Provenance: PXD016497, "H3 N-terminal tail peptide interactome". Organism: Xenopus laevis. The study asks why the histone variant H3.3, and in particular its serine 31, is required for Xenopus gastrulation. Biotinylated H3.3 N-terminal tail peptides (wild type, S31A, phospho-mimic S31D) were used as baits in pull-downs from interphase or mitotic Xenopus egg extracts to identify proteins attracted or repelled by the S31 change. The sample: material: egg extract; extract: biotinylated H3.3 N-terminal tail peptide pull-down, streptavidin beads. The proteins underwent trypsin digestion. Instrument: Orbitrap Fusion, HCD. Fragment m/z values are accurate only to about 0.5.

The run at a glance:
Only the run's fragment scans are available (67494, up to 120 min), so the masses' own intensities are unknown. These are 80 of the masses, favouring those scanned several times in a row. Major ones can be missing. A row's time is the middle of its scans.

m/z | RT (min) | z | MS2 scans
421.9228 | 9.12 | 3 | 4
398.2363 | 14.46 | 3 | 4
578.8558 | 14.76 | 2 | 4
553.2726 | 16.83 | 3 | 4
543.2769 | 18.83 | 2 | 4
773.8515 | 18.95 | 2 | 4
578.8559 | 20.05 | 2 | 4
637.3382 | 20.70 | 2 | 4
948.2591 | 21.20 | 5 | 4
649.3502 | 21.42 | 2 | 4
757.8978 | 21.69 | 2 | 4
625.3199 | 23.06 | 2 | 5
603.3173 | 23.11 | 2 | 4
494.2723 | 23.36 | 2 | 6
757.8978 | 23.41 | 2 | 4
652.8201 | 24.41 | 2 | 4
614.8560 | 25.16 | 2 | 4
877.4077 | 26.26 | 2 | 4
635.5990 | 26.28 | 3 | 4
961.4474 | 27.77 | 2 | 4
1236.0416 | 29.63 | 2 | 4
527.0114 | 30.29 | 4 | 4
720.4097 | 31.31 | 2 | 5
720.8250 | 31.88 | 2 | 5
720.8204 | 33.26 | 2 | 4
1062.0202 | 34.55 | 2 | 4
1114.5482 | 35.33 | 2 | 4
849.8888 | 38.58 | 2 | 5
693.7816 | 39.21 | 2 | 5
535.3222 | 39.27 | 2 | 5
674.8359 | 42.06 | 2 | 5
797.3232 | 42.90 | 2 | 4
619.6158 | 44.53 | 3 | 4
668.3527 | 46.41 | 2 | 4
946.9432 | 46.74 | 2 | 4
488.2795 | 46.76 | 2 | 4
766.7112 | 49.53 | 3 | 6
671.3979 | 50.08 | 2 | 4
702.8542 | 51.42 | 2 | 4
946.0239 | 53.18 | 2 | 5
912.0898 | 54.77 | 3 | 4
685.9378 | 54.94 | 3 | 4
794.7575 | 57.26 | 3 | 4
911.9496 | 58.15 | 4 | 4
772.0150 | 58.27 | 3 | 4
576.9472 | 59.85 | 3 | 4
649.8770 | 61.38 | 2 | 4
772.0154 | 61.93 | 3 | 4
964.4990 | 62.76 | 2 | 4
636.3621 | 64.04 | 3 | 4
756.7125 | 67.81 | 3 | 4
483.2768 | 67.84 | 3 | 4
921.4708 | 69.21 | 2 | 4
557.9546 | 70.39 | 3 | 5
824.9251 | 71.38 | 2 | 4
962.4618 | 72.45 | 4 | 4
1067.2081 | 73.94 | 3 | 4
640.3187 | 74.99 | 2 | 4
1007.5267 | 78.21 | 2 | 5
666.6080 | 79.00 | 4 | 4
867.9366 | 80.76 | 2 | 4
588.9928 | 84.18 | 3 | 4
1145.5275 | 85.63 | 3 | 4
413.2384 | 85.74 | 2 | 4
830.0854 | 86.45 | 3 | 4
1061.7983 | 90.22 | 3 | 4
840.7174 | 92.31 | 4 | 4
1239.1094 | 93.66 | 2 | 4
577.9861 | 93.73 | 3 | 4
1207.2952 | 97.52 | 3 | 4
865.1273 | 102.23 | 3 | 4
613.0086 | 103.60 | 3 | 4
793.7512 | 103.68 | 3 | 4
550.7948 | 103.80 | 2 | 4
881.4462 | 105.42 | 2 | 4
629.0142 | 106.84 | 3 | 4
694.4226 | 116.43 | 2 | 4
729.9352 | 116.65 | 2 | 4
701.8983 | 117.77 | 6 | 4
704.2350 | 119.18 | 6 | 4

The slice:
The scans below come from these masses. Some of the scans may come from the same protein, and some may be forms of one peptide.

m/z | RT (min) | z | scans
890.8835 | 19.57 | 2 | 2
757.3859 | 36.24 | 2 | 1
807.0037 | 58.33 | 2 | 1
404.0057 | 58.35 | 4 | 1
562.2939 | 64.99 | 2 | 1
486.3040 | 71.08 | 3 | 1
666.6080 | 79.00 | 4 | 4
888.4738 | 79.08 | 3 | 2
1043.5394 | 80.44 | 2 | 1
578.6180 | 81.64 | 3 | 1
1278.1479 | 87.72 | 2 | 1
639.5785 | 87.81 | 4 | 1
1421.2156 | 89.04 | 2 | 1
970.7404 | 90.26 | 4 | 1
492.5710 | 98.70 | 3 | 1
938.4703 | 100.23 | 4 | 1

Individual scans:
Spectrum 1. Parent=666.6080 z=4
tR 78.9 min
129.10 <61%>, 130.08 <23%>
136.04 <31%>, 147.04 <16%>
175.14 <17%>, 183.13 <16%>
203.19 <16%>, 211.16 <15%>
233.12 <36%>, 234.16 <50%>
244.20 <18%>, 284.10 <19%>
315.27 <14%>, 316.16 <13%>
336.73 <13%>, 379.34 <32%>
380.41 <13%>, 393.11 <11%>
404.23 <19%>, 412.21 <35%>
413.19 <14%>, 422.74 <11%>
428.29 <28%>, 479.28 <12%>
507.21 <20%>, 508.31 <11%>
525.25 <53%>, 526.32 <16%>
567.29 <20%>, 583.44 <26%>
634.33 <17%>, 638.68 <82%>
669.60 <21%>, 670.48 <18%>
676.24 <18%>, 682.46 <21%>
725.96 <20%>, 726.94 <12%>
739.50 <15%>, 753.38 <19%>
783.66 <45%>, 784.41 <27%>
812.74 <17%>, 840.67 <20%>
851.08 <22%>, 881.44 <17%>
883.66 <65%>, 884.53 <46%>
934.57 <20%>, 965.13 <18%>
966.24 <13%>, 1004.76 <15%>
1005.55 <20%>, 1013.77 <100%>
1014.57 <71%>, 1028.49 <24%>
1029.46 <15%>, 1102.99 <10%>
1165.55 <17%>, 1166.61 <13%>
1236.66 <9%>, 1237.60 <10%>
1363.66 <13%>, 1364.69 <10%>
Sequence: LPADKIPYSLDLTAHFQSVYGISK (very high, 99%)
Ion assignments:
129.10 <61%> <y1-H2O+>, 130.08 <23%> <none>
136.04 <31%> <immonium Y>, 147.04 <16%> <y1+>
175.14 <17%> <none>, 183.13 <16%> <a2+>
203.19 <16%> <none>, 211.16 <15%> <b2+>
233.12 <36%> <none>, 234.16 <50%> <y2+>
244.20 <18%> <none>, 284.10 <19%> <y5++>
315.27 <14%> <none>, 316.16 <13%> <none>
336.73 <13%> <none>, 379.34 <32%> <none>
380.41 <13%> <none>, 393.11 <11%> <none>
404.23 <19%> <y4+>, 412.21 <35%> <none>
413.19 <14%> <none>, 422.74 <11%> <none>
428.29 <28%> <none>, 479.28 <12%> <none>
507.21 <20%> <b5-H2O+>, 508.31 <11%> <none>
525.25 <53%> <b5+>, 526.32 <16%> <b5+ 13C>
567.29 <20%> <y5+>, 583.44 <26%> <y10++ or y16-H2O+++>
634.33 <17%> <none>, 638.68 <82%> <none>
669.60 <21%> <y12++>, 670.48 <18%> <none>
676.24 <18%> <y18+++>, 682.46 <21%> <none>
725.96 <20%> <y13++>, 726.94 <12%> <none>
739.50 <15%> <none>, 753.38 <19%> <y7+>
783.66 <45%> <y14++>, 784.41 <27%> <none>
812.74 <17%> <none>, 840.67 <20%> <none>
851.08 <22%> <y23+++>, 881.44 <17%> <y8+>
883.66 <65%> <y16++>, 884.53 <46%> <none>
934.57 <20%> <none>, 965.13 <18%> <y17++>
966.24 <13%> <none>, 1004.76 <15%> <none>
1005.55 <20%> <none>, 1013.77 <100%> <y18++>
1014.57 <71%> <none>, 1028.49 <24%> <y9+>
1029.46 <15%> <y9+ 13C>, 1102.99 <10%> <none>
1165.55 <17%> <y10+>, 1166.61 <13%> <y10+ 13C>
1236.66 <9%> <y11+>, 1237.60 <10%> <none>
1363.66 <13%> <none>, 1364.69 <10%> <none>

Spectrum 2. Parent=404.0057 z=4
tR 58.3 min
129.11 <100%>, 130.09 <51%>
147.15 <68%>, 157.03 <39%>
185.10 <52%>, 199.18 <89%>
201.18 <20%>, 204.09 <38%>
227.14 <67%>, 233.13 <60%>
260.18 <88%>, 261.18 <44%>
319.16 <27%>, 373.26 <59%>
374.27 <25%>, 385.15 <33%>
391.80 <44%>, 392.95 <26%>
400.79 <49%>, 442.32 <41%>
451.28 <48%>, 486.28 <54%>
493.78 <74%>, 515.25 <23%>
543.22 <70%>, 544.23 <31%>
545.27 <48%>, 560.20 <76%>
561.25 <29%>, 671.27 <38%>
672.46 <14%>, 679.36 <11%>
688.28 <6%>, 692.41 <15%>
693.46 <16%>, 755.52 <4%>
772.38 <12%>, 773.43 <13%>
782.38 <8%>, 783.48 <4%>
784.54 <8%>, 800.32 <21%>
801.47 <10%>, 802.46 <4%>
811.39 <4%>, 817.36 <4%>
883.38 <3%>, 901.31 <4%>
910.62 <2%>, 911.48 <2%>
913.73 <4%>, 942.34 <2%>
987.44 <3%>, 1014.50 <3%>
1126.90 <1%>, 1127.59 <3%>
Sequence: RIDSAKETLILLLK (very high, 99%)
Ion assignments:
129.11 <100%> <a1+ or y1-H2O+>, 130.09 <51%> <none>
147.15 <68%> <y1+>, 157.03 <39%> <none>
185.10 <52%> <none>, 199.18 <89%> <none>
201.18 <20%> <none>, 204.09 <38%> <none>
227.14 <67%> <none>, 233.13 <60%> <none>
260.18 <88%> <y2+>, 261.18 <44%> <none>
319.16 <27%> <none>, 373.26 <59%> <y3+>
374.27 <25%> <none>, 385.15 <33%> <b3+>
391.80 <44%> <b7-H2O++>, 392.95 <26%> <none>
400.79 <49%> <b7++>, 442.32 <41%> <b8-H2O++>
451.28 <48%> <b8++>, 486.28 <54%> <y4+>
493.78 <74%> <none>, 515.25 <23%> <a5+>
543.22 <70%> <b5+>, 544.23 <31%> <b5+ 13C>
545.27 <48%> <none>, 560.20 <76%> <none>
561.25 <29%> <none>, 671.27 <38%> <b6+>
672.46 <14%> <none>, 679.36 <11%> <none>
688.28 <6%> <none>, 692.41 <15%> <none>
693.46 <16%> <none>, 755.52 <4%> <none>
772.38 <12%> <a7+>, 773.43 <13%> <none>
782.38 <8%> <b7-H2O+>, 783.48 <4%> <b7-H2O+ 13C>
784.54 <8%> <none>, 800.32 <21%> <b7+>
801.47 <10%> <b7+ 13C>, 802.46 <4%> <none>
811.39 <4%> <none>, 817.36 <4%> <none>
883.38 <3%> <b8-H2O+>, 901.31 <4%> <b8+>
910.62 <2%> <none>, 911.48 <2%> <none>
913.73 <4%> <none>, 942.34 <2%> <none>
987.44 <3%> <none>, 1014.50 <3%> <b9+>
1126.90 <1%> <none>, 1127.59 <3%> <b10+>

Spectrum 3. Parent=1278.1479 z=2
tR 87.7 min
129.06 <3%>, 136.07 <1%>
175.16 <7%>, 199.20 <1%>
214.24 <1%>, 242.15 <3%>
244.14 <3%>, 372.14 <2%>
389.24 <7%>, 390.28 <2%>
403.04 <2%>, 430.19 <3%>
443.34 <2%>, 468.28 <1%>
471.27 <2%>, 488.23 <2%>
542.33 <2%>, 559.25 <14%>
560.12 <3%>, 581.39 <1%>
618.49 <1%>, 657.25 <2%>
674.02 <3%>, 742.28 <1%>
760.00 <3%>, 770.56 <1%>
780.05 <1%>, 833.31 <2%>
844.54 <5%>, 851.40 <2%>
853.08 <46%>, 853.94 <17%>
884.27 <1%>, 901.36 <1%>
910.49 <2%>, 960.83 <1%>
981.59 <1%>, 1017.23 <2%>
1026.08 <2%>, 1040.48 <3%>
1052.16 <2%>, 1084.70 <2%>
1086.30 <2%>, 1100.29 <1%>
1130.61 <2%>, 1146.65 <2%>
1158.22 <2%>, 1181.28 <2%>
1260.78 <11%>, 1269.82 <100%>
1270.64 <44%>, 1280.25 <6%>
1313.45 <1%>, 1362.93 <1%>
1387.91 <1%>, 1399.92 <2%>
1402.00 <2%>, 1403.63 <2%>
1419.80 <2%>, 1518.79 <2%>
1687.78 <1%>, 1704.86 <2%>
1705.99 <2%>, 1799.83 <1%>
Sequence: QLFVFTDGEVGNTNFVIDEVRR (very high, 99%)
Ion assignments:
129.06 <3%> <none>, 136.07 <1%> <none>
175.16 <7%> <y1+>, 199.20 <1%> <none>
214.24 <1%> <none>, 242.15 <3%> <b2+>
244.14 <3%> <none>, 372.14 <2%> <none>
389.24 <7%> <b3+>, 390.28 <2%> <b3+ 13C>
403.04 <2%> <none>, 430.19 <3%> <y3+>
443.34 <2%> <none>, 468.28 <1%> <none>
471.27 <2%> <none>, 488.23 <2%> <b4+>
542.33 <2%> <none>, 559.25 <14%> <y4+>
560.12 <3%> <y4+ 13C>, 581.39 <1%> <none>
618.49 <1%> <none>, 657.25 <2%> <y5-NH3+>
674.02 <3%> <none>, 742.28 <1%> <none>
760.00 <3%> <y13++>, 770.56 <1%> <none>
780.05 <1%> <none>, 833.31 <2%> <b7-H2O+>
844.54 <5%> <none>, 851.40 <2%> <none>
853.08 <46%> <y15++>, 853.94 <17%> <none>
884.27 <1%> <none>, 901.36 <1%> <none>
910.49 <2%> <none>, 960.83 <1%> <none>
981.59 <1%> <none>, 1017.23 <2%> <none>
1026.08 <2%> <none>, 1040.48 <3%> <none>
1052.16 <2%> <none>, 1084.70 <2%> <none>
1086.30 <2%> <none>, 1100.29 <1%> <none>
1130.61 <2%> <none>, 1146.65 <2%> <none>
1158.22 <2%> <none>, 1181.28 <2%> <none>
1260.78 <11%> <none>, 1269.82 <100%> <none>
1270.64 <44%> <none>, 1280.25 <6%> <none>
1313.45 <1%> <none>, 1362.93 <1%> <none>
1387.91 <1%> <none>, 1399.92 <2%> <none>
1402.00 <2%> <none>, 1403.63 <2%> <none>
1419.80 <2%> <none>, 1518.79 <2%> <none>
1687.78 <1%> <none>, 1704.86 <2%> <none>
1705.99 <2%> <none>, 1799.83 <1%> <none>

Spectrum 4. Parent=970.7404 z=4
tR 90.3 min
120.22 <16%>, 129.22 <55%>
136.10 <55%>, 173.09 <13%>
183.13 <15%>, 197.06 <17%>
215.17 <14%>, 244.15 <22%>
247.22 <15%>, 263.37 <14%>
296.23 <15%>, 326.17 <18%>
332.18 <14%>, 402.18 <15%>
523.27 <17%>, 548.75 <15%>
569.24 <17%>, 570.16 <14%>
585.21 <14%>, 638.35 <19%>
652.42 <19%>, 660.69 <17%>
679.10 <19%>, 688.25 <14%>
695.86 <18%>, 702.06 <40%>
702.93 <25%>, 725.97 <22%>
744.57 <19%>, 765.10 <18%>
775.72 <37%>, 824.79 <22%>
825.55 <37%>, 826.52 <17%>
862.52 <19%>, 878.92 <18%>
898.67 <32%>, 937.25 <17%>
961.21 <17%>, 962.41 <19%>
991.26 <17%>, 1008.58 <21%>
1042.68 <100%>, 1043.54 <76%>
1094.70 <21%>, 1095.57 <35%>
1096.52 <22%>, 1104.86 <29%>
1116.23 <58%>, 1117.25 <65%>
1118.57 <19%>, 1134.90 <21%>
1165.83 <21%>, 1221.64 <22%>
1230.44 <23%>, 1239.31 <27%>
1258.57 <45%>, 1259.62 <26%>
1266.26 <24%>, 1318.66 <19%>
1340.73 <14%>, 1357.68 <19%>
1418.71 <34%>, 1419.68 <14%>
Sequence: YKNTEEKPIEAVFVFPLDQDSAVYSFEATVEGKK selected as M+1 (high, 90%)
Ion assignments:
120.22 <16%> <immonium F>, 129.22 <55%> <y1-H2O+>
136.10 <55%> <immonium Y>, 173.09 <13%> <none>
183.13 <15%> <none>, 197.06 <17%> <none>
215.17 <14%> <none>, 244.15 <22%> <none>
247.22 <15%> <none>, 263.37 <14%> <none>
296.23 <15%> <none>, 326.17 <18%> <none>
332.18 <14%> <y3+>, 402.18 <15%> <none>
523.27 <17%> <none>, 548.75 <15%> <none>
569.24 <17%> <none>, 570.16 <14%> <none>
585.21 <14%> <none>, 638.35 <19%> <none>
652.42 <19%> <b11++>, 660.69 <17%> <none>
679.10 <19%> <none>, 688.25 <14%> <none>
695.86 <18%> <none>, 702.06 <40%> <b12++>
702.93 <25%> <none>, 725.97 <22%> <none>
744.57 <19%> <y20+++ or b19-H2O+++>, 765.10 <18%> <none>
775.72 <37%> <b13++>, 824.79 <22%> <none>
825.55 <37%> <none>, 826.52 <17%> <none>
862.52 <19%> <none>, 878.92 <18%> <none>
898.67 <32%> <b15++>, 937.25 <17%> <y17++>
961.21 <17%> <none>, 962.41 <19%> <none>
991.26 <17%> <none>, 1008.58 <21%> <y9+>
1042.68 <100%> <y19++>, 1043.54 <76%> <none>
1094.70 <21%> <none>, 1095.57 <35%> <y10+>
1096.52 <22%> <y10+ 13C>, 1104.86 <29%> <none>
1116.23 <58%> <y20++>, 1117.25 <65%> <none>
1118.57 <19%> <none>, 1134.90 <21%> <none>
1165.83 <21%> <y21++>, 1221.64 <22%> <none>
1230.44 <23%> <none>, 1239.31 <27%> <none>
1258.57 <45%> <y11+>, 1259.62 <26%> <y11+ 13C>
1266.26 <24%> <none>, 1318.66 <19%> <none>
1340.73 <14%> <y12-NH3+>, 1357.68 <19%> <y12+>
1418.71 <34%> <none>, 1419.68 <14%> <none>

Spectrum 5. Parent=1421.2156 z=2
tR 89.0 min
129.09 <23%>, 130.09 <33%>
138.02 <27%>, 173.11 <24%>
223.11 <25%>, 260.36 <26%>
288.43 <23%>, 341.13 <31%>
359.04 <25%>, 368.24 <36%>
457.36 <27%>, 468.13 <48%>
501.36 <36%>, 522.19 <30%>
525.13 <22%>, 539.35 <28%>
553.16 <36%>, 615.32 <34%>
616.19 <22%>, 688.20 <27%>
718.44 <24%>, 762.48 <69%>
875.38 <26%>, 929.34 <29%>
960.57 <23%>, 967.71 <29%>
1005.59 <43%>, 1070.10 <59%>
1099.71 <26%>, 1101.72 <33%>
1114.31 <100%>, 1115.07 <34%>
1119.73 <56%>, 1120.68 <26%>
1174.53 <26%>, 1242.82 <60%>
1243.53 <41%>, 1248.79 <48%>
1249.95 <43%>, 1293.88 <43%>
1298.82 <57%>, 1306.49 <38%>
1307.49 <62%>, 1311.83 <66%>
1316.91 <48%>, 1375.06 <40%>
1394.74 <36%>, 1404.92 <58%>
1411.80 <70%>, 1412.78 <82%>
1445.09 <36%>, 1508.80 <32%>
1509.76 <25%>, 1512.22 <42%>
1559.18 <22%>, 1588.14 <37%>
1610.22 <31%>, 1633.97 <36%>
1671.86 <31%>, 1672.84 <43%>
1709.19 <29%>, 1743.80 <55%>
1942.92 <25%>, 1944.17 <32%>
Sequence: VEQGAEGQVSLAYNFKDEIFNNVLR selected as M+1 (high, 95%)
Ion assignments:
129.09 <23%> <none>, 130.09 <33%> <none>
138.02 <27%> <none>, 173.11 <24%> <none>
223.11 <25%> <none>, 260.36 <26%> <none>
288.43 <23%> <y2+>, 341.13 <31%> <none>
359.04 <25%> <none>, 368.24 <36%> <none>
457.36 <27%> <a5+>, 468.13 <48%> <none>
501.36 <36%> <y4+>, 522.19 <30%> <none>
525.13 <22%> <none>, 539.35 <28%> <none>
553.16 <36%> <none>, 615.32 <34%> <y5+>
616.19 <22%> <none>, 688.20 <27%> <none>
718.44 <24%> <none>, 762.48 <69%> <y6+>
875.38 <26%> <y7+>, 929.34 <29%> <none>
960.57 <23%> <none>, 967.71 <29%> <b10-H2O+>
1005.59 <43%> <none>, 1070.10 <59%> <none>
1099.71 <26%> <none>, 1101.72 <33%> <none>
1114.31 <100%> <y19++>, 1115.07 <34%> <none>
1119.73 <56%> <y9+>, 1120.68 <26%> <y9+ 13C>
1174.53 <26%> <none>, 1242.82 <60%> <y22++>
1243.53 <41%> <none>, 1248.79 <48%> <none>
1249.95 <43%> <none>, 1293.88 <43%> <none>
1298.82 <57%> <none>, 1306.49 <38%> <none>
1307.49 <62%> <none>, 1311.83 <66%> <none>
1316.91 <48%> <none>, 1375.06 <40%> <none>
1394.74 <36%> <y11+>, 1404.92 <58%> <none>
1411.80 <70%> <p-H2O++>, 1412.78 <82%> <none>
1445.09 <36%> <none>, 1508.80 <32%> <y12+>
1509.76 <25%> <y12+ 13C>, 1512.22 <42%> <none>
1559.18 <22%> <none>, 1588.14 <37%> <none>
1610.22 <31%> <none>, 1633.97 <36%> <none>
1671.86 <31%> <y13+>, 1672.84 <43%> <none>
1709.19 <29%> <none>, 1743.80 <55%> <none>
1942.92 <25%> <y16+>, 1944.17 <32%> <none>

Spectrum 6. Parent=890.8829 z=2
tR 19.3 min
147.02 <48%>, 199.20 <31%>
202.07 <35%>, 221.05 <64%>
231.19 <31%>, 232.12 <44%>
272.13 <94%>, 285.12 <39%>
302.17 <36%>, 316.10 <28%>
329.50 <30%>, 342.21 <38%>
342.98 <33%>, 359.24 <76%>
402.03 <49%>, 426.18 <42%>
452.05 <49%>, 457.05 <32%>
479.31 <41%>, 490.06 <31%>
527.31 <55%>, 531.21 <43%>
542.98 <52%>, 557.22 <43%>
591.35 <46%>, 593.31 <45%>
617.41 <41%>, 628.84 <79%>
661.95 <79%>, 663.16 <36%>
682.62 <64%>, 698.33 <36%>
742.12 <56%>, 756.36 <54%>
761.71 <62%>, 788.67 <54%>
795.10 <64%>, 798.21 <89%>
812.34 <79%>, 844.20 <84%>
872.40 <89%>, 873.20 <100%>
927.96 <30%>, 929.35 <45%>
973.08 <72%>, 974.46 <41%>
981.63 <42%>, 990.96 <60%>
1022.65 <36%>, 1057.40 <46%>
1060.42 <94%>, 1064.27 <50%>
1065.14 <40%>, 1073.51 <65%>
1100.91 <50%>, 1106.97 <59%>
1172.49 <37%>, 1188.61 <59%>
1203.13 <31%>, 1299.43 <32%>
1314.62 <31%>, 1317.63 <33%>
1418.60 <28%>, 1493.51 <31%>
Sequence: SGSMTEQMTNEQNAPR (high, 90%)
Ion assignments:
147.02 <48%> <none>, 199.20 <31%> <none>
202.07 <35%> <none>, 221.05 <64%> <none>
231.19 <31%> <none>, 232.12 <44%> <b3+>
272.13 <94%> <y2+>, 285.12 <39%> <none>
302.17 <36%> <none>, 316.10 <28%> <none>
329.50 <30%> <none>, 342.21 <38%> <none>
342.98 <33%> <none>, 359.24 <76%> <none>
402.03 <49%> <none>, 426.18 <42%> <none>
452.05 <49%> <none>, 457.05 <32%> <y4+>
479.31 <41%> <none>, 490.06 <31%> <none>
527.31 <55%> <none>, 531.21 <43%> <none>
542.98 <52%> <none>, 557.22 <43%> <none>
591.35 <46%> <none>, 593.31 <45%> <b6+>
617.41 <41%> <none>, 628.84 <79%> <none>
661.95 <79%> <none>, 663.16 <36%> <none>
682.62 <64%> <none>, 698.33 <36%> <none>
742.12 <56%> <none>, 756.36 <54%> <none>
761.71 <62%> <none>, 788.67 <54%> <none>
795.10 <64%> <none>, 798.21 <89%> <none>
812.34 <79%> <none>, 844.20 <84%> <none>
872.40 <89%> <none>, 873.20 <100%> <none>
927.96 <30%> <none>, 929.35 <45%> <y8+>
973.08 <72%> <none>, 974.46 <41%> <none>
981.63 <42%> <none>, 990.96 <60%> <none>
1022.65 <36%> <none>, 1057.40 <46%> <none>
1060.42 <94%> <y9+>, 1064.27 <50%> <none>
1065.14 <40%> <none>, 1073.51 <65%> <none>
1100.91 <50%> <none>, 1106.97 <59%> <none>
1172.49 <37%> <none>, 1188.61 <59%> <y10+>
1203.13 <31%> <none>, 1299.43 <32%> <none>
1314.62 <31%> <none>, 1317.63 <33%> <y11+>
1418.60 <28%> <y12+>, 1493.51 <31%> <none>

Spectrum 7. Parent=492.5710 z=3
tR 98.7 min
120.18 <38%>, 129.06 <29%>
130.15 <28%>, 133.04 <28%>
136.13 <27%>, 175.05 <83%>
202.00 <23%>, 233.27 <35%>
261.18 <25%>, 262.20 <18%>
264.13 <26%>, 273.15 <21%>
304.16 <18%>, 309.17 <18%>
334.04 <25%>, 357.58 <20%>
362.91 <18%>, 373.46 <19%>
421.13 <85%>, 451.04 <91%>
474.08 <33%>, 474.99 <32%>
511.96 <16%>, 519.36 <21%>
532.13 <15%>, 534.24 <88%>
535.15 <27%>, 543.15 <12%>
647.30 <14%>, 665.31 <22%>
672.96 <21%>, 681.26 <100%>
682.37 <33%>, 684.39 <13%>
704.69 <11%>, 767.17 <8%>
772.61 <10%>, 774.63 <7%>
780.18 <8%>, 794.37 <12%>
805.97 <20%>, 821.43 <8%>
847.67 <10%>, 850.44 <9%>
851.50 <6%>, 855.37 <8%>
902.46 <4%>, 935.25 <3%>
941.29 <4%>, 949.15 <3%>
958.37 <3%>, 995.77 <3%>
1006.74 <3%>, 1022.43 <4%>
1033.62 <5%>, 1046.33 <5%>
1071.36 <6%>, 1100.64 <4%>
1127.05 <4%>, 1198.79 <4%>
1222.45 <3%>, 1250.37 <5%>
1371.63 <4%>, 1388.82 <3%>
Sequence: SNFGEFIFLMDR (very high, 99%)
Ion assignments:
120.18 <38%> <immonium F>, 129.06 <29%> <none>
130.15 <28%> <none>, 133.04 <28%> <none>
136.13 <27%> <none>, 175.05 <83%> <y1+>
202.00 <23%> <b2+>, 233.27 <35%> <none>
261.18 <25%> <none>, 262.20 <18%> <none>
264.13 <26%> <none>, 273.15 <21%> <y2-NH3+>
304.16 <18%> <none>, 309.17 <18%> <none>
334.04 <25%> <none>, 357.58 <20%> <none>
362.91 <18%> <none>, 373.46 <19%> <none>
421.13 <85%> <y3+>, 451.04 <91%> <none>
474.08 <33%> <none>, 474.99 <32%> <none>
511.96 <16%> <none>, 519.36 <21%> <b9-H2O++>
532.13 <15%> <none>, 534.24 <88%> <y4+>
535.15 <27%> <none>, 543.15 <12%> <none>
647.30 <14%> <none>, 665.31 <22%> <none>
672.96 <21%> <none>, 681.26 <100%> <y5+>
682.37 <33%> <y5+ 13C>, 684.39 <13%> <none>
704.69 <11%> <none>, 767.17 <8%> <none>
772.61 <10%> <none>, 774.63 <7%> <none>
780.18 <8%> <none>, 794.37 <12%> <y6+>
805.97 <20%> <none>, 821.43 <8%> <none>
847.67 <10%> <none>, 850.44 <9%> <none>
851.50 <6%> <none>, 855.37 <8%> <none>
902.46 <4%> <none>, 935.25 <3%> <none>
941.29 <4%> <y7+>, 949.15 <3%> <none>
958.37 <3%> <none>, 995.77 <3%> <none>
1006.74 <3%> <none>, 1022.43 <4%> <none>
1033.62 <5%> <none>, 1046.33 <5%> <none>
1071.36 <6%> <none>, 1100.64 <4%> <none>
1127.05 <4%> <none>, 1198.79 <4%> <none>
1222.45 <3%> <none>, 1250.37 <5%> <none>
1371.63 <4%> <y11-NH3+>, 1388.82 <3%> <none>

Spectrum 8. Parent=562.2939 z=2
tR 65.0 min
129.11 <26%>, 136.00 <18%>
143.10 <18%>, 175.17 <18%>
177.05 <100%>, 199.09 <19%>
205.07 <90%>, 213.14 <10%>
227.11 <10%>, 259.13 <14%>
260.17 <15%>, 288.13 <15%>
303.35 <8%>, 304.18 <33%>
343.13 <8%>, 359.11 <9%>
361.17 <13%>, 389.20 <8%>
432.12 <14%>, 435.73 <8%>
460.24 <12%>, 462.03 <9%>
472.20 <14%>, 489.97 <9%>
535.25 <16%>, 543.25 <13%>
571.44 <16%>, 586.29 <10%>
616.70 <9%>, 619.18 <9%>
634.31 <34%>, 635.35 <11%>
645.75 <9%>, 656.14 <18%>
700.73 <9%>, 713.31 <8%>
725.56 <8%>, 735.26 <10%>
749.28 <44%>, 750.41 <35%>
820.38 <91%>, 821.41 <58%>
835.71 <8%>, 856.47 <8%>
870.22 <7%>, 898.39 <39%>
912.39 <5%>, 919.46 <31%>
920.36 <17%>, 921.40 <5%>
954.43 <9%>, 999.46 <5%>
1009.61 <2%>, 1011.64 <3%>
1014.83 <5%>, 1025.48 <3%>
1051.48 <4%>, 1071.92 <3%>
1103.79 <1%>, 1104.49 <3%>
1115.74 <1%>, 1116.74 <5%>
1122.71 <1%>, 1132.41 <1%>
Sequence: GFVADVCATLK (very high, 99%)
Ion assignments:
129.11 <26%> <y1-H2O+>, 136.00 <18%> <none>
143.10 <18%> <none>, 175.17 <18%> <none>
177.05 <100%> <a2+>, 199.09 <19%> <none>
205.07 <90%> <b2+>, 213.14 <10%> <none>
227.11 <10%> <none>, 259.13 <14%> <y5-H2O++>
260.17 <15%> <y2+>, 288.13 <15%> <none>
303.35 <8%> <none>, 304.18 <33%> <b3+>
343.13 <8%> <y3-H2O+>, 359.11 <9%> <none>
361.17 <13%> <y3+>, 389.20 <8%> <none>
432.12 <14%> <y4+>, 435.73 <8%> <none>
460.24 <12%> <y9++>, 462.03 <9%> <none>
472.20 <14%> <b5-H2O+>, 489.97 <9%> <none>
535.25 <16%> <y5+>, 543.25 <13%> <none>
571.44 <16%> <none>, 586.29 <10%> <none>
616.70 <9%> <none>, 619.18 <9%> <none>
634.31 <34%> <y6+>, 635.35 <11%> <y6+ 13C>
645.75 <9%> <none>, 656.14 <18%> <none>
700.73 <9%> <none>, 713.31 <8%> <none>
725.56 <8%> <none>, 735.26 <10%> <none>
749.28 <44%> <y7+>, 750.41 <35%> <none>
820.38 <91%> <y8+>, 821.41 <58%> <y8+ 13C>
835.71 <8%> <none>, 856.47 <8%> <none>
870.22 <7%> <none>, 898.39 <39%> <none>
912.39 <5%> <none>, 919.46 <31%> <y9+>
920.36 <17%> <y9+ 13C>, 921.40 <5%> <none>
954.43 <9%> <none>, 999.46 <5%> <none>
1009.61 <2%> <none>, 1011.64 <3%> <none>
1014.83 <5%> <none>, 1025.48 <3%> <none>
1051.48 <4%> <none>, 1071.92 <3%> <none>
1103.79 <1%> <none>, 1104.49 <3%> <none>
1115.74 <1%> <none>, 1116.74 <5%> <none>
1122.71 <1%> <none>, 1132.41 <1%> <none>

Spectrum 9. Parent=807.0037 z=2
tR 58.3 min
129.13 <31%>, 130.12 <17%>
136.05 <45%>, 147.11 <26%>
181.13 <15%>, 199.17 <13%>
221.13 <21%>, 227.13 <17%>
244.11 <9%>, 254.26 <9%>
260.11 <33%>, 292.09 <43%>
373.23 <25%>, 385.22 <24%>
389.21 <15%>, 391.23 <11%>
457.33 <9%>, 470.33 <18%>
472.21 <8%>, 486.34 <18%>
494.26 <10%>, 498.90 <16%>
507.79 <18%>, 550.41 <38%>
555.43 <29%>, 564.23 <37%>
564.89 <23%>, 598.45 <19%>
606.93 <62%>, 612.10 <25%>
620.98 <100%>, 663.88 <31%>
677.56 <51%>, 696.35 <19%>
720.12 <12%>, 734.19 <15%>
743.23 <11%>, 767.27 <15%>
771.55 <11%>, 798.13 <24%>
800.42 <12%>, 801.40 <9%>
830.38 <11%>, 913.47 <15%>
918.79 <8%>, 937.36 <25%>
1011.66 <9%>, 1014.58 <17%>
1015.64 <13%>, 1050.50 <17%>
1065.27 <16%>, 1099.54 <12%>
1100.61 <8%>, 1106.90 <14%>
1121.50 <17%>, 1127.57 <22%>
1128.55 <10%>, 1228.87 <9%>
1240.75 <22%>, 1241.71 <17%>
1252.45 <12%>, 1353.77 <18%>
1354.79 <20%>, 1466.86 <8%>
The same neutral mass as scan 2, in a different charge state and at about the same time. Recurring here: that scan's b3+, b7+, b9+, b10+, y1+, y2+, y3+ and y4+.
Sequence: RIDSAKETLILLLK (very high, 99%)
Ion assignments:
129.13 <31%> <a1+>, 130.12 <17%> <none>
136.05 <45%> <none>, 147.11 <26%> <y1+>
181.13 <15%> <none>, 199.17 <13%> <none>
221.13 <21%> <none>, 227.13 <17%> <none>
244.11 <9%> <none>, 254.26 <9%> <none>
260.11 <33%> <y2+>, 292.09 <43%> <none>
373.23 <25%> <y3+>, 385.22 <24%> <b3+>
389.21 <15%> <none>, 391.23 <11%> <none>
457.33 <9%> <none>, 470.33 <18%> <none>
472.21 <8%> <b4+>, 486.34 <18%> <y4+>
494.26 <10%> <none>, 498.90 <16%> <none>
507.79 <18%> <b9++>, 550.41 <38%> <none>
555.43 <29%> <none>, 564.23 <37%> <b10++>
564.89 <23%> <none>, 598.45 <19%> <none>
606.93 <62%> <none>, 612.10 <25%> <none>
620.98 <100%> <b11++>, 663.88 <31%> <none>
677.56 <51%> <b12++>, 696.35 <19%> <none>
720.12 <12%> <none>, 734.19 <15%> <none>
743.23 <11%> <none>, 767.27 <15%> <none>
771.55 <11%> <none>, 798.13 <24%> <p-H2O++>
800.42 <12%> <b7+>, 801.40 <9%> <none>
830.38 <11%> <none>, 913.47 <15%> <none>
918.79 <8%> <none>, 937.36 <25%> <none>
1011.66 <9%> <none>, 1014.58 <17%> <b9+>
1015.64 <13%> <b9+ 13C>, 1050.50 <17%> <none>
1065.27 <16%> <none>, 1099.54 <12%> <none>
1100.61 <8%> <none>, 1106.90 <14%> <none>
1121.50 <17%> <none>, 1127.57 <22%> <b10+>
1128.55 <10%> <b10+ 13C>, 1228.87 <9%> <y11+>
1240.75 <22%> <b11+>, 1241.71 <17%> <b11+ 13C>
1252.45 <12%> <none>, 1353.77 <18%> <b12+>
1354.79 <20%> <none>, 1466.86 <8%> <b13+>

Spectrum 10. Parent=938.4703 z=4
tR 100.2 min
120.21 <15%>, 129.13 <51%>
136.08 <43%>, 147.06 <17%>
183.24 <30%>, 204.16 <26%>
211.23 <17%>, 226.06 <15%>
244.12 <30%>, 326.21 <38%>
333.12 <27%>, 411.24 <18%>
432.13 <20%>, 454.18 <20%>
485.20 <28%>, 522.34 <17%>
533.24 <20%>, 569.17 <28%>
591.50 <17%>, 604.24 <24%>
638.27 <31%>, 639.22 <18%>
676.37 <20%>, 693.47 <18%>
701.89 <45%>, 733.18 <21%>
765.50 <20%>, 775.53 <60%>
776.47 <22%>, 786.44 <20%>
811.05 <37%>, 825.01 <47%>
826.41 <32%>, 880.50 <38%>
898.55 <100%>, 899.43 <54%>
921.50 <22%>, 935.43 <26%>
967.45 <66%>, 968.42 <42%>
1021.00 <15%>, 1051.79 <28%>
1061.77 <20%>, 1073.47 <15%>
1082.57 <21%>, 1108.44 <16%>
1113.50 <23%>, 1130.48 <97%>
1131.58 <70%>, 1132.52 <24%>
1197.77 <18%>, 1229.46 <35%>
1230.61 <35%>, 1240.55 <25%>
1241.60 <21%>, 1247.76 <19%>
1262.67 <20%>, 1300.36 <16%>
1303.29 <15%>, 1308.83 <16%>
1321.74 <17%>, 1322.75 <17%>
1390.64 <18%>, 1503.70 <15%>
Sequence: YKNTEEKPIEAVFVFPLDQDSAVYSFEATVEGK (very high, 99%)
Ion assignments:
120.21 <15%> <none>, 129.13 <51%> <y1-H2O+>
136.08 <43%> <immonium Y>, 147.06 <17%> <y1+>
183.24 <30%> <none>, 204.16 <26%> <y2+>
211.23 <17%> <none>, 226.06 <15%> <none>
244.12 <30%> <none>, 326.21 <38%> <none>
333.12 <27%> <y3+>, 411.24 <18%> <none>
432.13 <20%> <y4+>, 454.18 <20%> <none>
485.20 <28%> <none>, 522.34 <17%> <none>
533.24 <20%> <y5+>, 569.17 <28%> <none>
591.50 <17%> <none>, 604.24 <24%> <y6+>
638.27 <31%> <none>, 639.22 <18%> <none>
676.37 <20%> <none>, 693.47 <18%> <none>
701.89 <45%> <b12++>, 733.18 <21%> <y7+>
765.50 <20%> <none>, 775.53 <60%> <b13++>
776.47 <22%> <none>, 786.44 <20%> <none>
811.05 <37%> <none>, 825.01 <47%> <b14++>
826.41 <32%> <none>, 880.50 <38%> <y8+>
898.55 <100%> <b15++>, 899.43 <54%> <none>
921.50 <22%> <none>, 935.43 <26%> <none>
967.45 <66%> <y9+>, 968.42 <42%> <y9+ 13C>
1021.00 <15%> <none>, 1051.79 <28%> <none>
1061.77 <20%> <none>, 1073.47 <15%> <none>
1082.57 <21%> <none>, 1108.44 <16%> <none>
1113.50 <23%> <y10-NH3+>, 1130.48 <97%> <y10+>
1131.58 <70%> <y10+ 13C>, 1132.52 <24%> <none>
1197.77 <18%> <none>, 1229.46 <35%> <y11+>
1230.61 <35%> <none>, 1240.55 <25%> <none>
1241.60 <21%> <none>, 1247.76 <19%> <none>
1262.67 <20%> <none>, 1300.36 <16%> <none>
1303.29 <15%> <none>, 1308.83 <16%> <none>
1321.74 <17%> <none>, 1322.75 <17%> <none>
1390.64 <18%> <none>, 1503.70 <15%> <none>

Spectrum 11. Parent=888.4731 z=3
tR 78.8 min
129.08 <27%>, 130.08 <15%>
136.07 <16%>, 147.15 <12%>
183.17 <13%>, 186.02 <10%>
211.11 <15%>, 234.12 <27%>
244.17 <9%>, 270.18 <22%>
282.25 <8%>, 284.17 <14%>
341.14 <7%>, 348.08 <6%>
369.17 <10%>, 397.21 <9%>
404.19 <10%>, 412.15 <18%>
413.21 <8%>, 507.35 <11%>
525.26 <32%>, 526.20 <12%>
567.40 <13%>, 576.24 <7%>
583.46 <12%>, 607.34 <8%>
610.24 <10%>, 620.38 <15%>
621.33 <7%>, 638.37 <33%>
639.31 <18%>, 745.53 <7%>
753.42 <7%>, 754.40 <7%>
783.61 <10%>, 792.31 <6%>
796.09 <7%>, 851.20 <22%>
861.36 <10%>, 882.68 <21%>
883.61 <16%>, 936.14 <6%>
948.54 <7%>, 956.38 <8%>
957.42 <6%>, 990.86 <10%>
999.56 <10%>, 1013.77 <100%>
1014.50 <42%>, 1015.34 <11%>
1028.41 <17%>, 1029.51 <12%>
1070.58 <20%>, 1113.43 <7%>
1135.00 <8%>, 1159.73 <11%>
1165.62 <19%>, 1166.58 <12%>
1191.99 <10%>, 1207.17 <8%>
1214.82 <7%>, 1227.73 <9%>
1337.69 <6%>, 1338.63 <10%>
Same neutral mass as scan 1, at another charge and at about the same time. Shared peaks include that scan's y4+, y5+, y5++, y7+, y9+, y10+, y14++ and y18++.
Sequence: LPADKIPYSLDLTAHFQSVYGISK (very high, 99%)
Ion assignments:
129.08 <27%> <y1-H2O+>, 130.08 <15%> <none>
136.07 <16%> <immonium Y>, 147.15 <12%> <y1+>
183.17 <13%> <a2+>, 186.02 <10%> <none>
211.11 <15%> <b2+>, 234.12 <27%> <y2+>
244.17 <9%> <none>, 270.18 <22%> <none>
282.25 <8%> <b3+>, 284.17 <14%> <y5++>
341.14 <7%> <none>, 348.08 <6%> <none>
369.17 <10%> <a4+>, 397.21 <9%> <b4+>
404.19 <10%> <y4+>, 412.15 <18%> <none>
413.21 <8%> <none>, 507.35 <11%> <b5-H2O+>
525.26 <32%> <b5+>, 526.20 <12%> <b5+ 13C>
567.40 <13%> <y5+>, 576.24 <7%> <none>
583.46 <12%> <y10++ or y16-H2O+++>, 607.34 <8%> <b11++>
610.24 <10%> <none>, 620.38 <15%> <b6-H2O+>
621.33 <7%> <none>, 638.37 <33%> <b6+>
639.31 <18%> <b6+ 13C>, 745.53 <7%> <none>
753.42 <7%> <y7+>, 754.40 <7%> <none>
783.61 <10%> <y14++>, 792.31 <6%> <none>
796.09 <7%> <none>, 851.20 <22%> <none>
861.36 <10%> <none>, 882.68 <21%> <p-H2O+++>
883.61 <16%> <none>, 936.14 <6%> <none>
948.54 <7%> <none>, 956.38 <8%> <none>
957.42 <6%> <none>, 990.86 <10%> <none>
999.56 <10%> <b18++>, 1013.77 <100%> <y18++>
1014.50 <42%> <none>, 1015.34 <11%> <none>
1028.41 <17%> <y9+>, 1029.51 <12%> <y9+ 13C>
1070.58 <20%> <none>, 1113.43 <7%> <none>
1135.00 <8%> <none>, 1159.73 <11%> <none>
1165.62 <19%> <y10+>, 1166.58 <12%> <y10+ 13C>
1191.99 <10%> <y21++>, 1207.17 <8%> <none>
1214.82 <7%> <none>, 1227.73 <9%> <none>
1337.69 <6%> <y12+>, 1338.63 <10%> <none>

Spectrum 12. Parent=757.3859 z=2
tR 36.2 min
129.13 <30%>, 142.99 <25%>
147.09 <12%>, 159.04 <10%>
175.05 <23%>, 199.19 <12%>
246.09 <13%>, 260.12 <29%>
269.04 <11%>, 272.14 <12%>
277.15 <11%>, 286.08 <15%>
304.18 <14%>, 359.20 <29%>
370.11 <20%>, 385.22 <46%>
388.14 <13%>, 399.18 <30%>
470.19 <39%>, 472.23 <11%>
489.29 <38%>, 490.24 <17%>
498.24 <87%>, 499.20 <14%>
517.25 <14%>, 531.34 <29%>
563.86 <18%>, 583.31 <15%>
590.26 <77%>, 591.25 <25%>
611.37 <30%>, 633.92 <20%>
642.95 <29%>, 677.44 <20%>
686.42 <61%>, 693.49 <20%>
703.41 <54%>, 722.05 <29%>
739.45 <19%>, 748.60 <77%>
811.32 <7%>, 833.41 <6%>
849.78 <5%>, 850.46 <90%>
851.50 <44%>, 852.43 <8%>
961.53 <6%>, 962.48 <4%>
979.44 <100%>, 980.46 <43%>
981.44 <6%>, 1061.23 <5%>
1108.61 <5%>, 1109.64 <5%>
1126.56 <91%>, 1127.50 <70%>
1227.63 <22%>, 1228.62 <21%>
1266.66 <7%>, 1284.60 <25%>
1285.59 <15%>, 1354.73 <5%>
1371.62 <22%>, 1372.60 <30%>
Sequence: AASGTFEFITGKER (very high, 99%)
Ion assignments:
129.13 <30%> <none>, 142.99 <25%> <b2+>
147.09 <12%> <none>, 159.04 <10%> <none>
175.05 <23%> <y1+>, 199.19 <12%> <none>
246.09 <13%> <none>, 260.12 <29%> <none>
269.04 <11%> <b4-H2O+>, 272.14 <12%> <none>
277.15 <11%> <none>, 286.08 <15%> <y2-H2O+>
304.18 <14%> <y2+>, 359.20 <29%> <none>
370.11 <20%> <b5-H2O+>, 385.22 <46%> <none>
388.14 <13%> <b5+>, 399.18 <30%> <none>
470.19 <39%> <none>, 472.23 <11%> <y4-NH3+>
489.29 <38%> <y4+>, 490.24 <17%> <none>
498.24 <87%> <none>, 499.20 <14%> <none>
517.25 <14%> <b6-H2O+>, 531.34 <29%> <none>
563.86 <18%> <y9++>, 583.31 <15%> <none>
590.26 <77%> <y5+>, 591.25 <25%> <y5+ 13C>
611.37 <30%> <none>, 633.92 <20%> <y11-H2O++>
642.95 <29%> <y11++>, 677.44 <20%> <y12-H2O++>
686.42 <61%> <y12++>, 693.49 <20%> <none>
703.41 <54%> <y6+>, 722.05 <29%> <y13++>
739.45 <19%> <none>, 748.60 <77%> <p-H2O++>
811.32 <7%> <b8+>, 833.41 <6%> <y7-NH3+>
849.78 <5%> <none>, 850.46 <90%> <y7+>
851.50 <44%> <y7+ 13C>, 852.43 <8%> <none>
961.53 <6%> <y8-H2O+>, 962.48 <4%> <none>
979.44 <100%> <y8+>, 980.46 <43%> <y8+ 13C>
981.44 <6%> <none>, 1061.23 <5%> <none>
1108.61 <5%> <y9-H2O+>, 1109.64 <5%> <none>
1126.56 <91%> <y9+>, 1127.50 <70%> <y9+ 13C>
1227.63 <22%> <y10+>, 1228.62 <21%> <none>
1266.66 <7%> <y11-H2O+>, 1284.60 <25%> <y11+>
1285.59 <15%> <y11+ 13C>, 1354.73 <5%> <y12-NH3+>
1371.62 <22%> <y12+>, 1372.60 <30%> <none>

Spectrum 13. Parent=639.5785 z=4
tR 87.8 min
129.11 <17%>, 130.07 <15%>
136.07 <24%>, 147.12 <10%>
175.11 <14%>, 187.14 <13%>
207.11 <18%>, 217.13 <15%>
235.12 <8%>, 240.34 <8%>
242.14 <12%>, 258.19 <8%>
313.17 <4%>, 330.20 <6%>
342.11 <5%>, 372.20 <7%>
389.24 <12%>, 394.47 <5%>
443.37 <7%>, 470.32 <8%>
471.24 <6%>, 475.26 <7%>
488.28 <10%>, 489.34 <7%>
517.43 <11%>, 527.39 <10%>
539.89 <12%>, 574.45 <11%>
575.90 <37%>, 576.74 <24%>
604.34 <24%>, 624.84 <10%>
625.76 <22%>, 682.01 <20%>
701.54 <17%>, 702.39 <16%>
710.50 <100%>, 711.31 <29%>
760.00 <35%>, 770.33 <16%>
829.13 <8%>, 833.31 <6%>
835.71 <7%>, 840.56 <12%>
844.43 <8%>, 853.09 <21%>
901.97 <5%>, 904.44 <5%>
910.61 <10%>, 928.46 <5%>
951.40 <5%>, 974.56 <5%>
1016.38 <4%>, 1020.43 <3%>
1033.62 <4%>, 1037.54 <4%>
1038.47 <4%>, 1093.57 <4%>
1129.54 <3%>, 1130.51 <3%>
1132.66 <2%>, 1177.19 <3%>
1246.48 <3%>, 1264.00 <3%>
Same neutral mass as scan 3, in a different charge state and at about the same time. The peaks in common include scan 3's b2+, b3+, b4+, y1+, y13++ and y15++.
Sequence: QLFVFTDGEVGNTNFVIDEVRR (very high, 99%)
Ion assignments:
129.11 <17%> <none>, 130.07 <15%> <none>
136.07 <24%> <none>, 147.12 <10%> <none>
175.11 <14%> <y1+>, 187.14 <13%> <none>
207.11 <18%> <none>, 217.13 <15%> <none>
235.12 <8%> <none>, 240.34 <8%> <none>
242.14 <12%> <b2+>, 258.19 <8%> <none>
313.17 <4%> <y2-H2O+>, 330.20 <6%> <none>
342.11 <5%> <none>, 372.20 <7%> <b3-NH3+>
389.24 <12%> <b3+>, 394.47 <5%> <y6++>
443.37 <7%> <none>, 470.32 <8%> <b4-H2O+>
471.24 <6%> <none>, 475.26 <7%> <none>
488.28 <10%> <b4+>, 489.34 <7%> <none>
517.43 <11%> <y8++>, 527.39 <10%> <none>
539.89 <12%> <none>, 574.45 <11%> <y9++>
575.90 <37%> <none>, 576.74 <24%> <none>
604.34 <24%> <none>, 624.84 <10%> <y10++>
625.76 <22%> <none>, 682.01 <20%> <y11++>
701.54 <17%> <y12-H2O++>, 702.39 <16%> <none>
710.50 <100%> <y12++>, 711.31 <29%> <none>
760.00 <35%> <y13++>, 770.33 <16%> <y6-NH3+>
829.13 <8%> <none>, 833.31 <6%> <none>
835.71 <7%> <none>, 840.56 <12%> <none>
844.43 <8%> <none>, 853.09 <21%> <y15++>
901.97 <5%> <none>, 904.44 <5%> <none>
910.61 <10%> <y16++>, 928.46 <5%> <none>
951.40 <5%> <none>, 974.56 <5%> <none>
1016.38 <4%> <none>, 1020.43 <3%> <b9-NH3+>
1033.62 <4%> <y8+>, 1037.54 <4%> <b9+>
1038.47 <4%> <none>, 1093.57 <4%> <none>
1129.54 <3%> <y9-H2O+>, 1130.51 <3%> <y9-NH3+>
1132.66 <2%> <none>, 1177.19 <3%> <none>
1246.48 <3%> <none>, 1264.00 <3%> <none>

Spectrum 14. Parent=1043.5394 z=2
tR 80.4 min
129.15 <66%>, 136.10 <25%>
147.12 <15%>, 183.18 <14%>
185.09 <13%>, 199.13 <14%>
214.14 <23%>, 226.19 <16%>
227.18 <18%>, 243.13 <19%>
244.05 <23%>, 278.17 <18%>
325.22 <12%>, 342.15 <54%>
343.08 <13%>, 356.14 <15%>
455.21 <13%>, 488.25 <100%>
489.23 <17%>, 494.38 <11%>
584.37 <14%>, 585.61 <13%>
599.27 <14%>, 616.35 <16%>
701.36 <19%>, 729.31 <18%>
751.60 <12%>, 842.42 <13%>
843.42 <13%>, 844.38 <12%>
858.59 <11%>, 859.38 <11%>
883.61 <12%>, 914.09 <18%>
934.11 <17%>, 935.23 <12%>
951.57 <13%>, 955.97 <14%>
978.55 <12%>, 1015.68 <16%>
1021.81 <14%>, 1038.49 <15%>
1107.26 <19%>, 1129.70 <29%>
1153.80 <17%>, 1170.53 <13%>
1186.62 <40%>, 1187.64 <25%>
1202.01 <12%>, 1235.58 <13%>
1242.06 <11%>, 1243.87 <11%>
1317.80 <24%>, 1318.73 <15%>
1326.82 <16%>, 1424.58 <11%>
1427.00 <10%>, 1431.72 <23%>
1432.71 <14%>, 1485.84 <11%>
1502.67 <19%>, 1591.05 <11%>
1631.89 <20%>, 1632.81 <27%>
Sequence: VNQIEANMGGTEILQPLMK (very high, 99%)
Ion assignments:
129.15 <66%> <y1-H2O+>, 136.10 <25%> <none>
147.12 <15%> <y1+>, 183.18 <14%> <none>
185.09 <13%> <none>, 199.13 <14%> <none>
214.14 <23%> <b2+>, 226.19 <16%> <none>
227.18 <18%> <none>, 243.13 <19%> <none>
244.05 <23%> <none>, 278.17 <18%> <y2+>
325.22 <12%> <b3-NH3+>, 342.15 <54%> <b3+>
343.08 <13%> <none>, 356.14 <15%> <none>
455.21 <13%> <b4+>, 488.25 <100%> <y4+>
489.23 <17%> <y4+ 13C>, 494.38 <11%> <none>
584.37 <14%> <b5+>, 585.61 <13%> <none>
599.27 <14%> <y5-NH3+>, 616.35 <16%> <y5+>
701.36 <19%> <none>, 729.31 <18%> <y6+>
751.60 <12%> <none>, 842.42 <13%> <y7+>
843.42 <13%> <none>, 844.38 <12%> <none>
858.59 <11%> <none>, 859.38 <11%> <none>
883.61 <12%> <none>, 914.09 <18%> <none>
934.11 <17%> <none>, 935.23 <12%> <none>
951.57 <13%> <none>, 955.97 <14%> <none>
978.55 <12%> <none>, 1015.68 <16%> <none>
1021.81 <14%> <none>, 1038.49 <15%> <none>
1107.26 <19%> <none>, 1129.70 <29%> <y10+>
1153.80 <17%> <none>, 1170.53 <13%> <none>
1186.62 <40%> <y11+>, 1187.64 <25%> <y11+ 13C>
1202.01 <12%> <none>, 1235.58 <13%> <none>
1242.06 <11%> <none>, 1243.87 <11%> <none>
1317.80 <24%> <y12+>, 1318.73 <15%> <y12+ 13C>
1326.82 <16%> <none>, 1424.58 <11%> <none>
1427.00 <10%> <none>, 1431.72 <23%> <y13+>
1432.71 <14%> <y13+ 13C>, 1485.84 <11%> <none>
1502.67 <19%> <y14+>, 1591.05 <11%> <none>
1631.89 <20%> <y15+>, 1632.81 <27%> <none>

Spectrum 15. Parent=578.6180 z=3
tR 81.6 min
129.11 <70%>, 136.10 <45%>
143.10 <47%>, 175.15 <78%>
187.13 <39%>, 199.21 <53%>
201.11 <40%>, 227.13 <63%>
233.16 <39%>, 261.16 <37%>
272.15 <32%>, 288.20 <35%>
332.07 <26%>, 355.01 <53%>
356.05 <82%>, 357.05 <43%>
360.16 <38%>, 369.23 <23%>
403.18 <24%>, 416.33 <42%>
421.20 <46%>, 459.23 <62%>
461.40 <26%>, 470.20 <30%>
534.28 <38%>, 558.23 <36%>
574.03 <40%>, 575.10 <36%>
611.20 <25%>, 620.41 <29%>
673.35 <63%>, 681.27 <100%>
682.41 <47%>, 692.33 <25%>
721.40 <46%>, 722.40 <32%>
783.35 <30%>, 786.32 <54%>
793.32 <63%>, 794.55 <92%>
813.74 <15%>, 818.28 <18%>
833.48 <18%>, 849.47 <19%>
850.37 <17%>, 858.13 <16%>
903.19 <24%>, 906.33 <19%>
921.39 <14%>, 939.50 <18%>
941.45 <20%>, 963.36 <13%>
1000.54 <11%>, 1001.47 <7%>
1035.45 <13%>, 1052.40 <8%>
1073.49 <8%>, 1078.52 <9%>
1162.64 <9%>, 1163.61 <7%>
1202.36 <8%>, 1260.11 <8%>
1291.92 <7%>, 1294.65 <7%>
Sequence: EKSNFGEFIFLMDR selected as M+1 (very high, 99%)
Ion assignments:
129.11 <70%> <none>, 136.10 <45%> <none>
143.10 <47%> <none>, 175.15 <78%> <y1+>
187.13 <39%> <none>, 199.21 <53%> <none>
201.11 <40%> <none>, 227.13 <63%> <none>
233.16 <39%> <none>, 261.16 <37%> <none>
272.15 <32%> <none>, 288.20 <35%> <none>
332.07 <26%> <none>, 355.01 <53%> <none>
356.05 <82%> <none>, 357.05 <43%> <none>
360.16 <38%> <none>, 369.23 <23%> <none>
403.18 <24%> <y3-H2O+>, 416.33 <42%> <none>
421.20 <46%> <y3+>, 459.23 <62%> <b4+>
461.40 <26%> <b8-H2O++>, 470.20 <30%> <b8++>
534.28 <38%> <y4+>, 558.23 <36%> <none>
574.03 <40%> <none>, 575.10 <36%> <none>
611.20 <25%> <none>, 620.41 <29%> <none>
673.35 <63%> <none>, 681.27 <100%> <y5+>
682.41 <47%> <y5+ 13C>, 692.33 <25%> <none>
721.40 <46%> <none>, 722.40 <32%> <none>
783.35 <30%> <none>, 786.32 <54%> <none>
793.32 <63%> <none>, 794.55 <92%> <y6+>
813.74 <15%> <none>, 818.28 <18%> <none>
833.48 <18%> <none>, 849.47 <19%> <none>
850.37 <17%> <none>, 858.13 <16%> <none>
903.19 <24%> <none>, 906.33 <19%> <none>
921.39 <14%> <b8-H2O+>, 939.50 <18%> <b8+>
941.45 <20%> <y7+>, 963.36 <13%> <none>
1000.54 <11%> <none>, 1001.47 <7%> <none>
1035.45 <13%> <b9-NH3+>, 1052.40 <8%> <b9+>
1073.49 <8%> <none>, 1078.52 <9%> <none>
1162.64 <9%> <none>, 1163.61 <7%> <none>
1202.36 <8%> <none>, 1260.11 <8%> <none>
1291.92 <7%> <none>, 1294.65 <7%> <b11-H2O+>

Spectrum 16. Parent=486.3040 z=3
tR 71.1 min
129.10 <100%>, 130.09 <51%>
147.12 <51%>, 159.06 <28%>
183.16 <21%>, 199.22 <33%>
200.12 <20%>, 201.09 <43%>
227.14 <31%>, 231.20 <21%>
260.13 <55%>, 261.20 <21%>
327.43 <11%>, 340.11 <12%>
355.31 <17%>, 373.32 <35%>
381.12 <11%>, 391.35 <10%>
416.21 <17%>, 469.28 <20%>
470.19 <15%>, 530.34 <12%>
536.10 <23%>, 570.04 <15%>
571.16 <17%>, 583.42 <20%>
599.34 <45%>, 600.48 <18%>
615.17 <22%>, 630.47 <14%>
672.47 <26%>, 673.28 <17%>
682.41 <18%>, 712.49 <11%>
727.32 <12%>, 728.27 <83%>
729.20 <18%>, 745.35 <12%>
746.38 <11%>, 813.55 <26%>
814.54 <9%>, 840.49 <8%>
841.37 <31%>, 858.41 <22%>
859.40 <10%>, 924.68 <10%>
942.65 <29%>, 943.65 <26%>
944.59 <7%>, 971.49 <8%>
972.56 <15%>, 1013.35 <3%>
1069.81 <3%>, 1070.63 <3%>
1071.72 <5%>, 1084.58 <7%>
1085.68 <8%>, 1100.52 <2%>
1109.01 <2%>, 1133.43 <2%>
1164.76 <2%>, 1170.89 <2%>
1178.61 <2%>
Compared with scan 9, the neutral mass is about 156.10 Da lighter. The peaks in common include scan 9's y1+ and y2+. Shifted by that mass: scan 9's b9+ to 858.41 (b8+ here), b10+ to 971.49 (b9+ here), b11+ to 1084.58 (b10+ here).
Sequence: IDSAKETLILLLK (very high, 99%)
Ion assignments:
129.10 <100%> <y1-H2O+>, 130.09 <51%> <none>
147.12 <51%> <y1+>, 159.06 <28%> <none>
183.16 <21%> <none>, 199.22 <33%> <none>
200.12 <20%> <none>, 201.09 <43%> <a2+>
227.14 <31%> <none>, 231.20 <21%> <none>
260.13 <55%> <y2+>, 261.20 <21%> <none>
327.43 <11%> <none>, 340.11 <12%> <none>
355.31 <17%> <y3-H2O+>, 373.32 <35%> <y3+ or b7++>
381.12 <11%> <none>, 391.35 <10%> <none>
416.21 <17%> <none>, 469.28 <20%> <y4-NH3+>
470.19 <15%> <none>, 530.34 <12%> <none>
536.10 <23%> <y9++>, 570.04 <15%> <none>
571.16 <17%> <y10++>, 583.42 <20%> <none>
599.34 <45%> <y5+ or b11++>, 600.48 <18%> <none>
615.17 <22%> <y11++>, 630.47 <14%> <none>
672.47 <26%> <y12++>, 673.28 <17%> <none>
682.41 <18%> <none>, 712.49 <11%> <y6+>
727.32 <12%> <b7-H2O+>, 728.27 <83%> <none>
729.20 <18%> <none>, 745.35 <12%> <b7+>
746.38 <11%> <none>, 813.55 <26%> <y7+>
814.54 <9%> <y7+ 13C>, 840.49 <8%> <b8-H2O+>
841.37 <31%> <none>, 858.41 <22%> <b8+>
859.40 <10%> <b8+ 13C>, 924.68 <10%> <none>
942.65 <29%> <y8+>, 943.65 <26%> <none>
944.59 <7%> <none>, 971.49 <8%> <b9+>
972.56 <15%> <none>, 1013.35 <3%> <none>
1069.81 <3%> <none>, 1070.63 <3%> <y9+>
1071.72 <5%> <none>, 1084.58 <7%> <b10+>
1085.68 <8%> <none>, 1100.52 <2%> <none>
1109.01 <2%> <none>, 1133.43 <2%> <none>
1164.76 <2%> <none>, 1170.89 <2%> <none>
1178.61 <2%> <none>

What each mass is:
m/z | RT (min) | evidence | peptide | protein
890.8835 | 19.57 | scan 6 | SGSMTEQMTNEQNAPR | vwa5a.2.L
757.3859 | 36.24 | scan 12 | AASGTFEFITGKER | vwa5a.2.L
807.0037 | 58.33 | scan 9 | RIDSAKETLILLLK | vwa5a.2.L
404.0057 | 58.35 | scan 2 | RIDSAKETLILLLK | vwa5a.2.L
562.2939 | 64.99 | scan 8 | GFVADVCATLK | vwa5a.2.L
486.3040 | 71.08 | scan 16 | IDSAKETLILLLK | vwa5a.2.L
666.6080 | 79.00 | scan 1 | LPADKIPYSLDLTAHFQSVYGISK | vwa5a.2.L
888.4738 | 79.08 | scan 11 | LPADKIPYSLDLTAHFQSVYGISK | vwa5a.2.L
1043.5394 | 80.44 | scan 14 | VNQIEANMGGTEILQPLMK | a variant or close relative of vwa5a.2.L
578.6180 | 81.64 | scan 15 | EKSNFGEFIFLMDR selected as M+1 | vwa5a.2.L
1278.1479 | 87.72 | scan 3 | QLFVFTDGEVGNTNFVIDEVRR | vwa5a.2.L
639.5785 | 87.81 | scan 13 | QLFVFTDGEVGNTNFVIDEVRR | vwa5a.2.L
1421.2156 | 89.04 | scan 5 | VEQGAEGQVSLAYNFKDEIFNNVLR selected as M+1 | vwa5a.2.L
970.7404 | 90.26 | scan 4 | YKNTEEKPIEAVFVFPLDQDSAVYSFEATVEGKK selected as M+1 | vwa5a.2.L
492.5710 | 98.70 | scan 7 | SNFGEFIFLMDR | vwa5a.2.L
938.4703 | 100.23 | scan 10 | YKNTEEKPIEAVFVFPLDQDSAVYSFEATVEGK | vwa5a.2.L

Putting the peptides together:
- Scans 1, 2, 3, 4, 5, 6, 7, 8, 9, 10, 11, 12, 13, 14, 15 and 16: 13 peptides of MGC83495 protein (vwa5a.2.L, Q6IND5) or of its close relatives.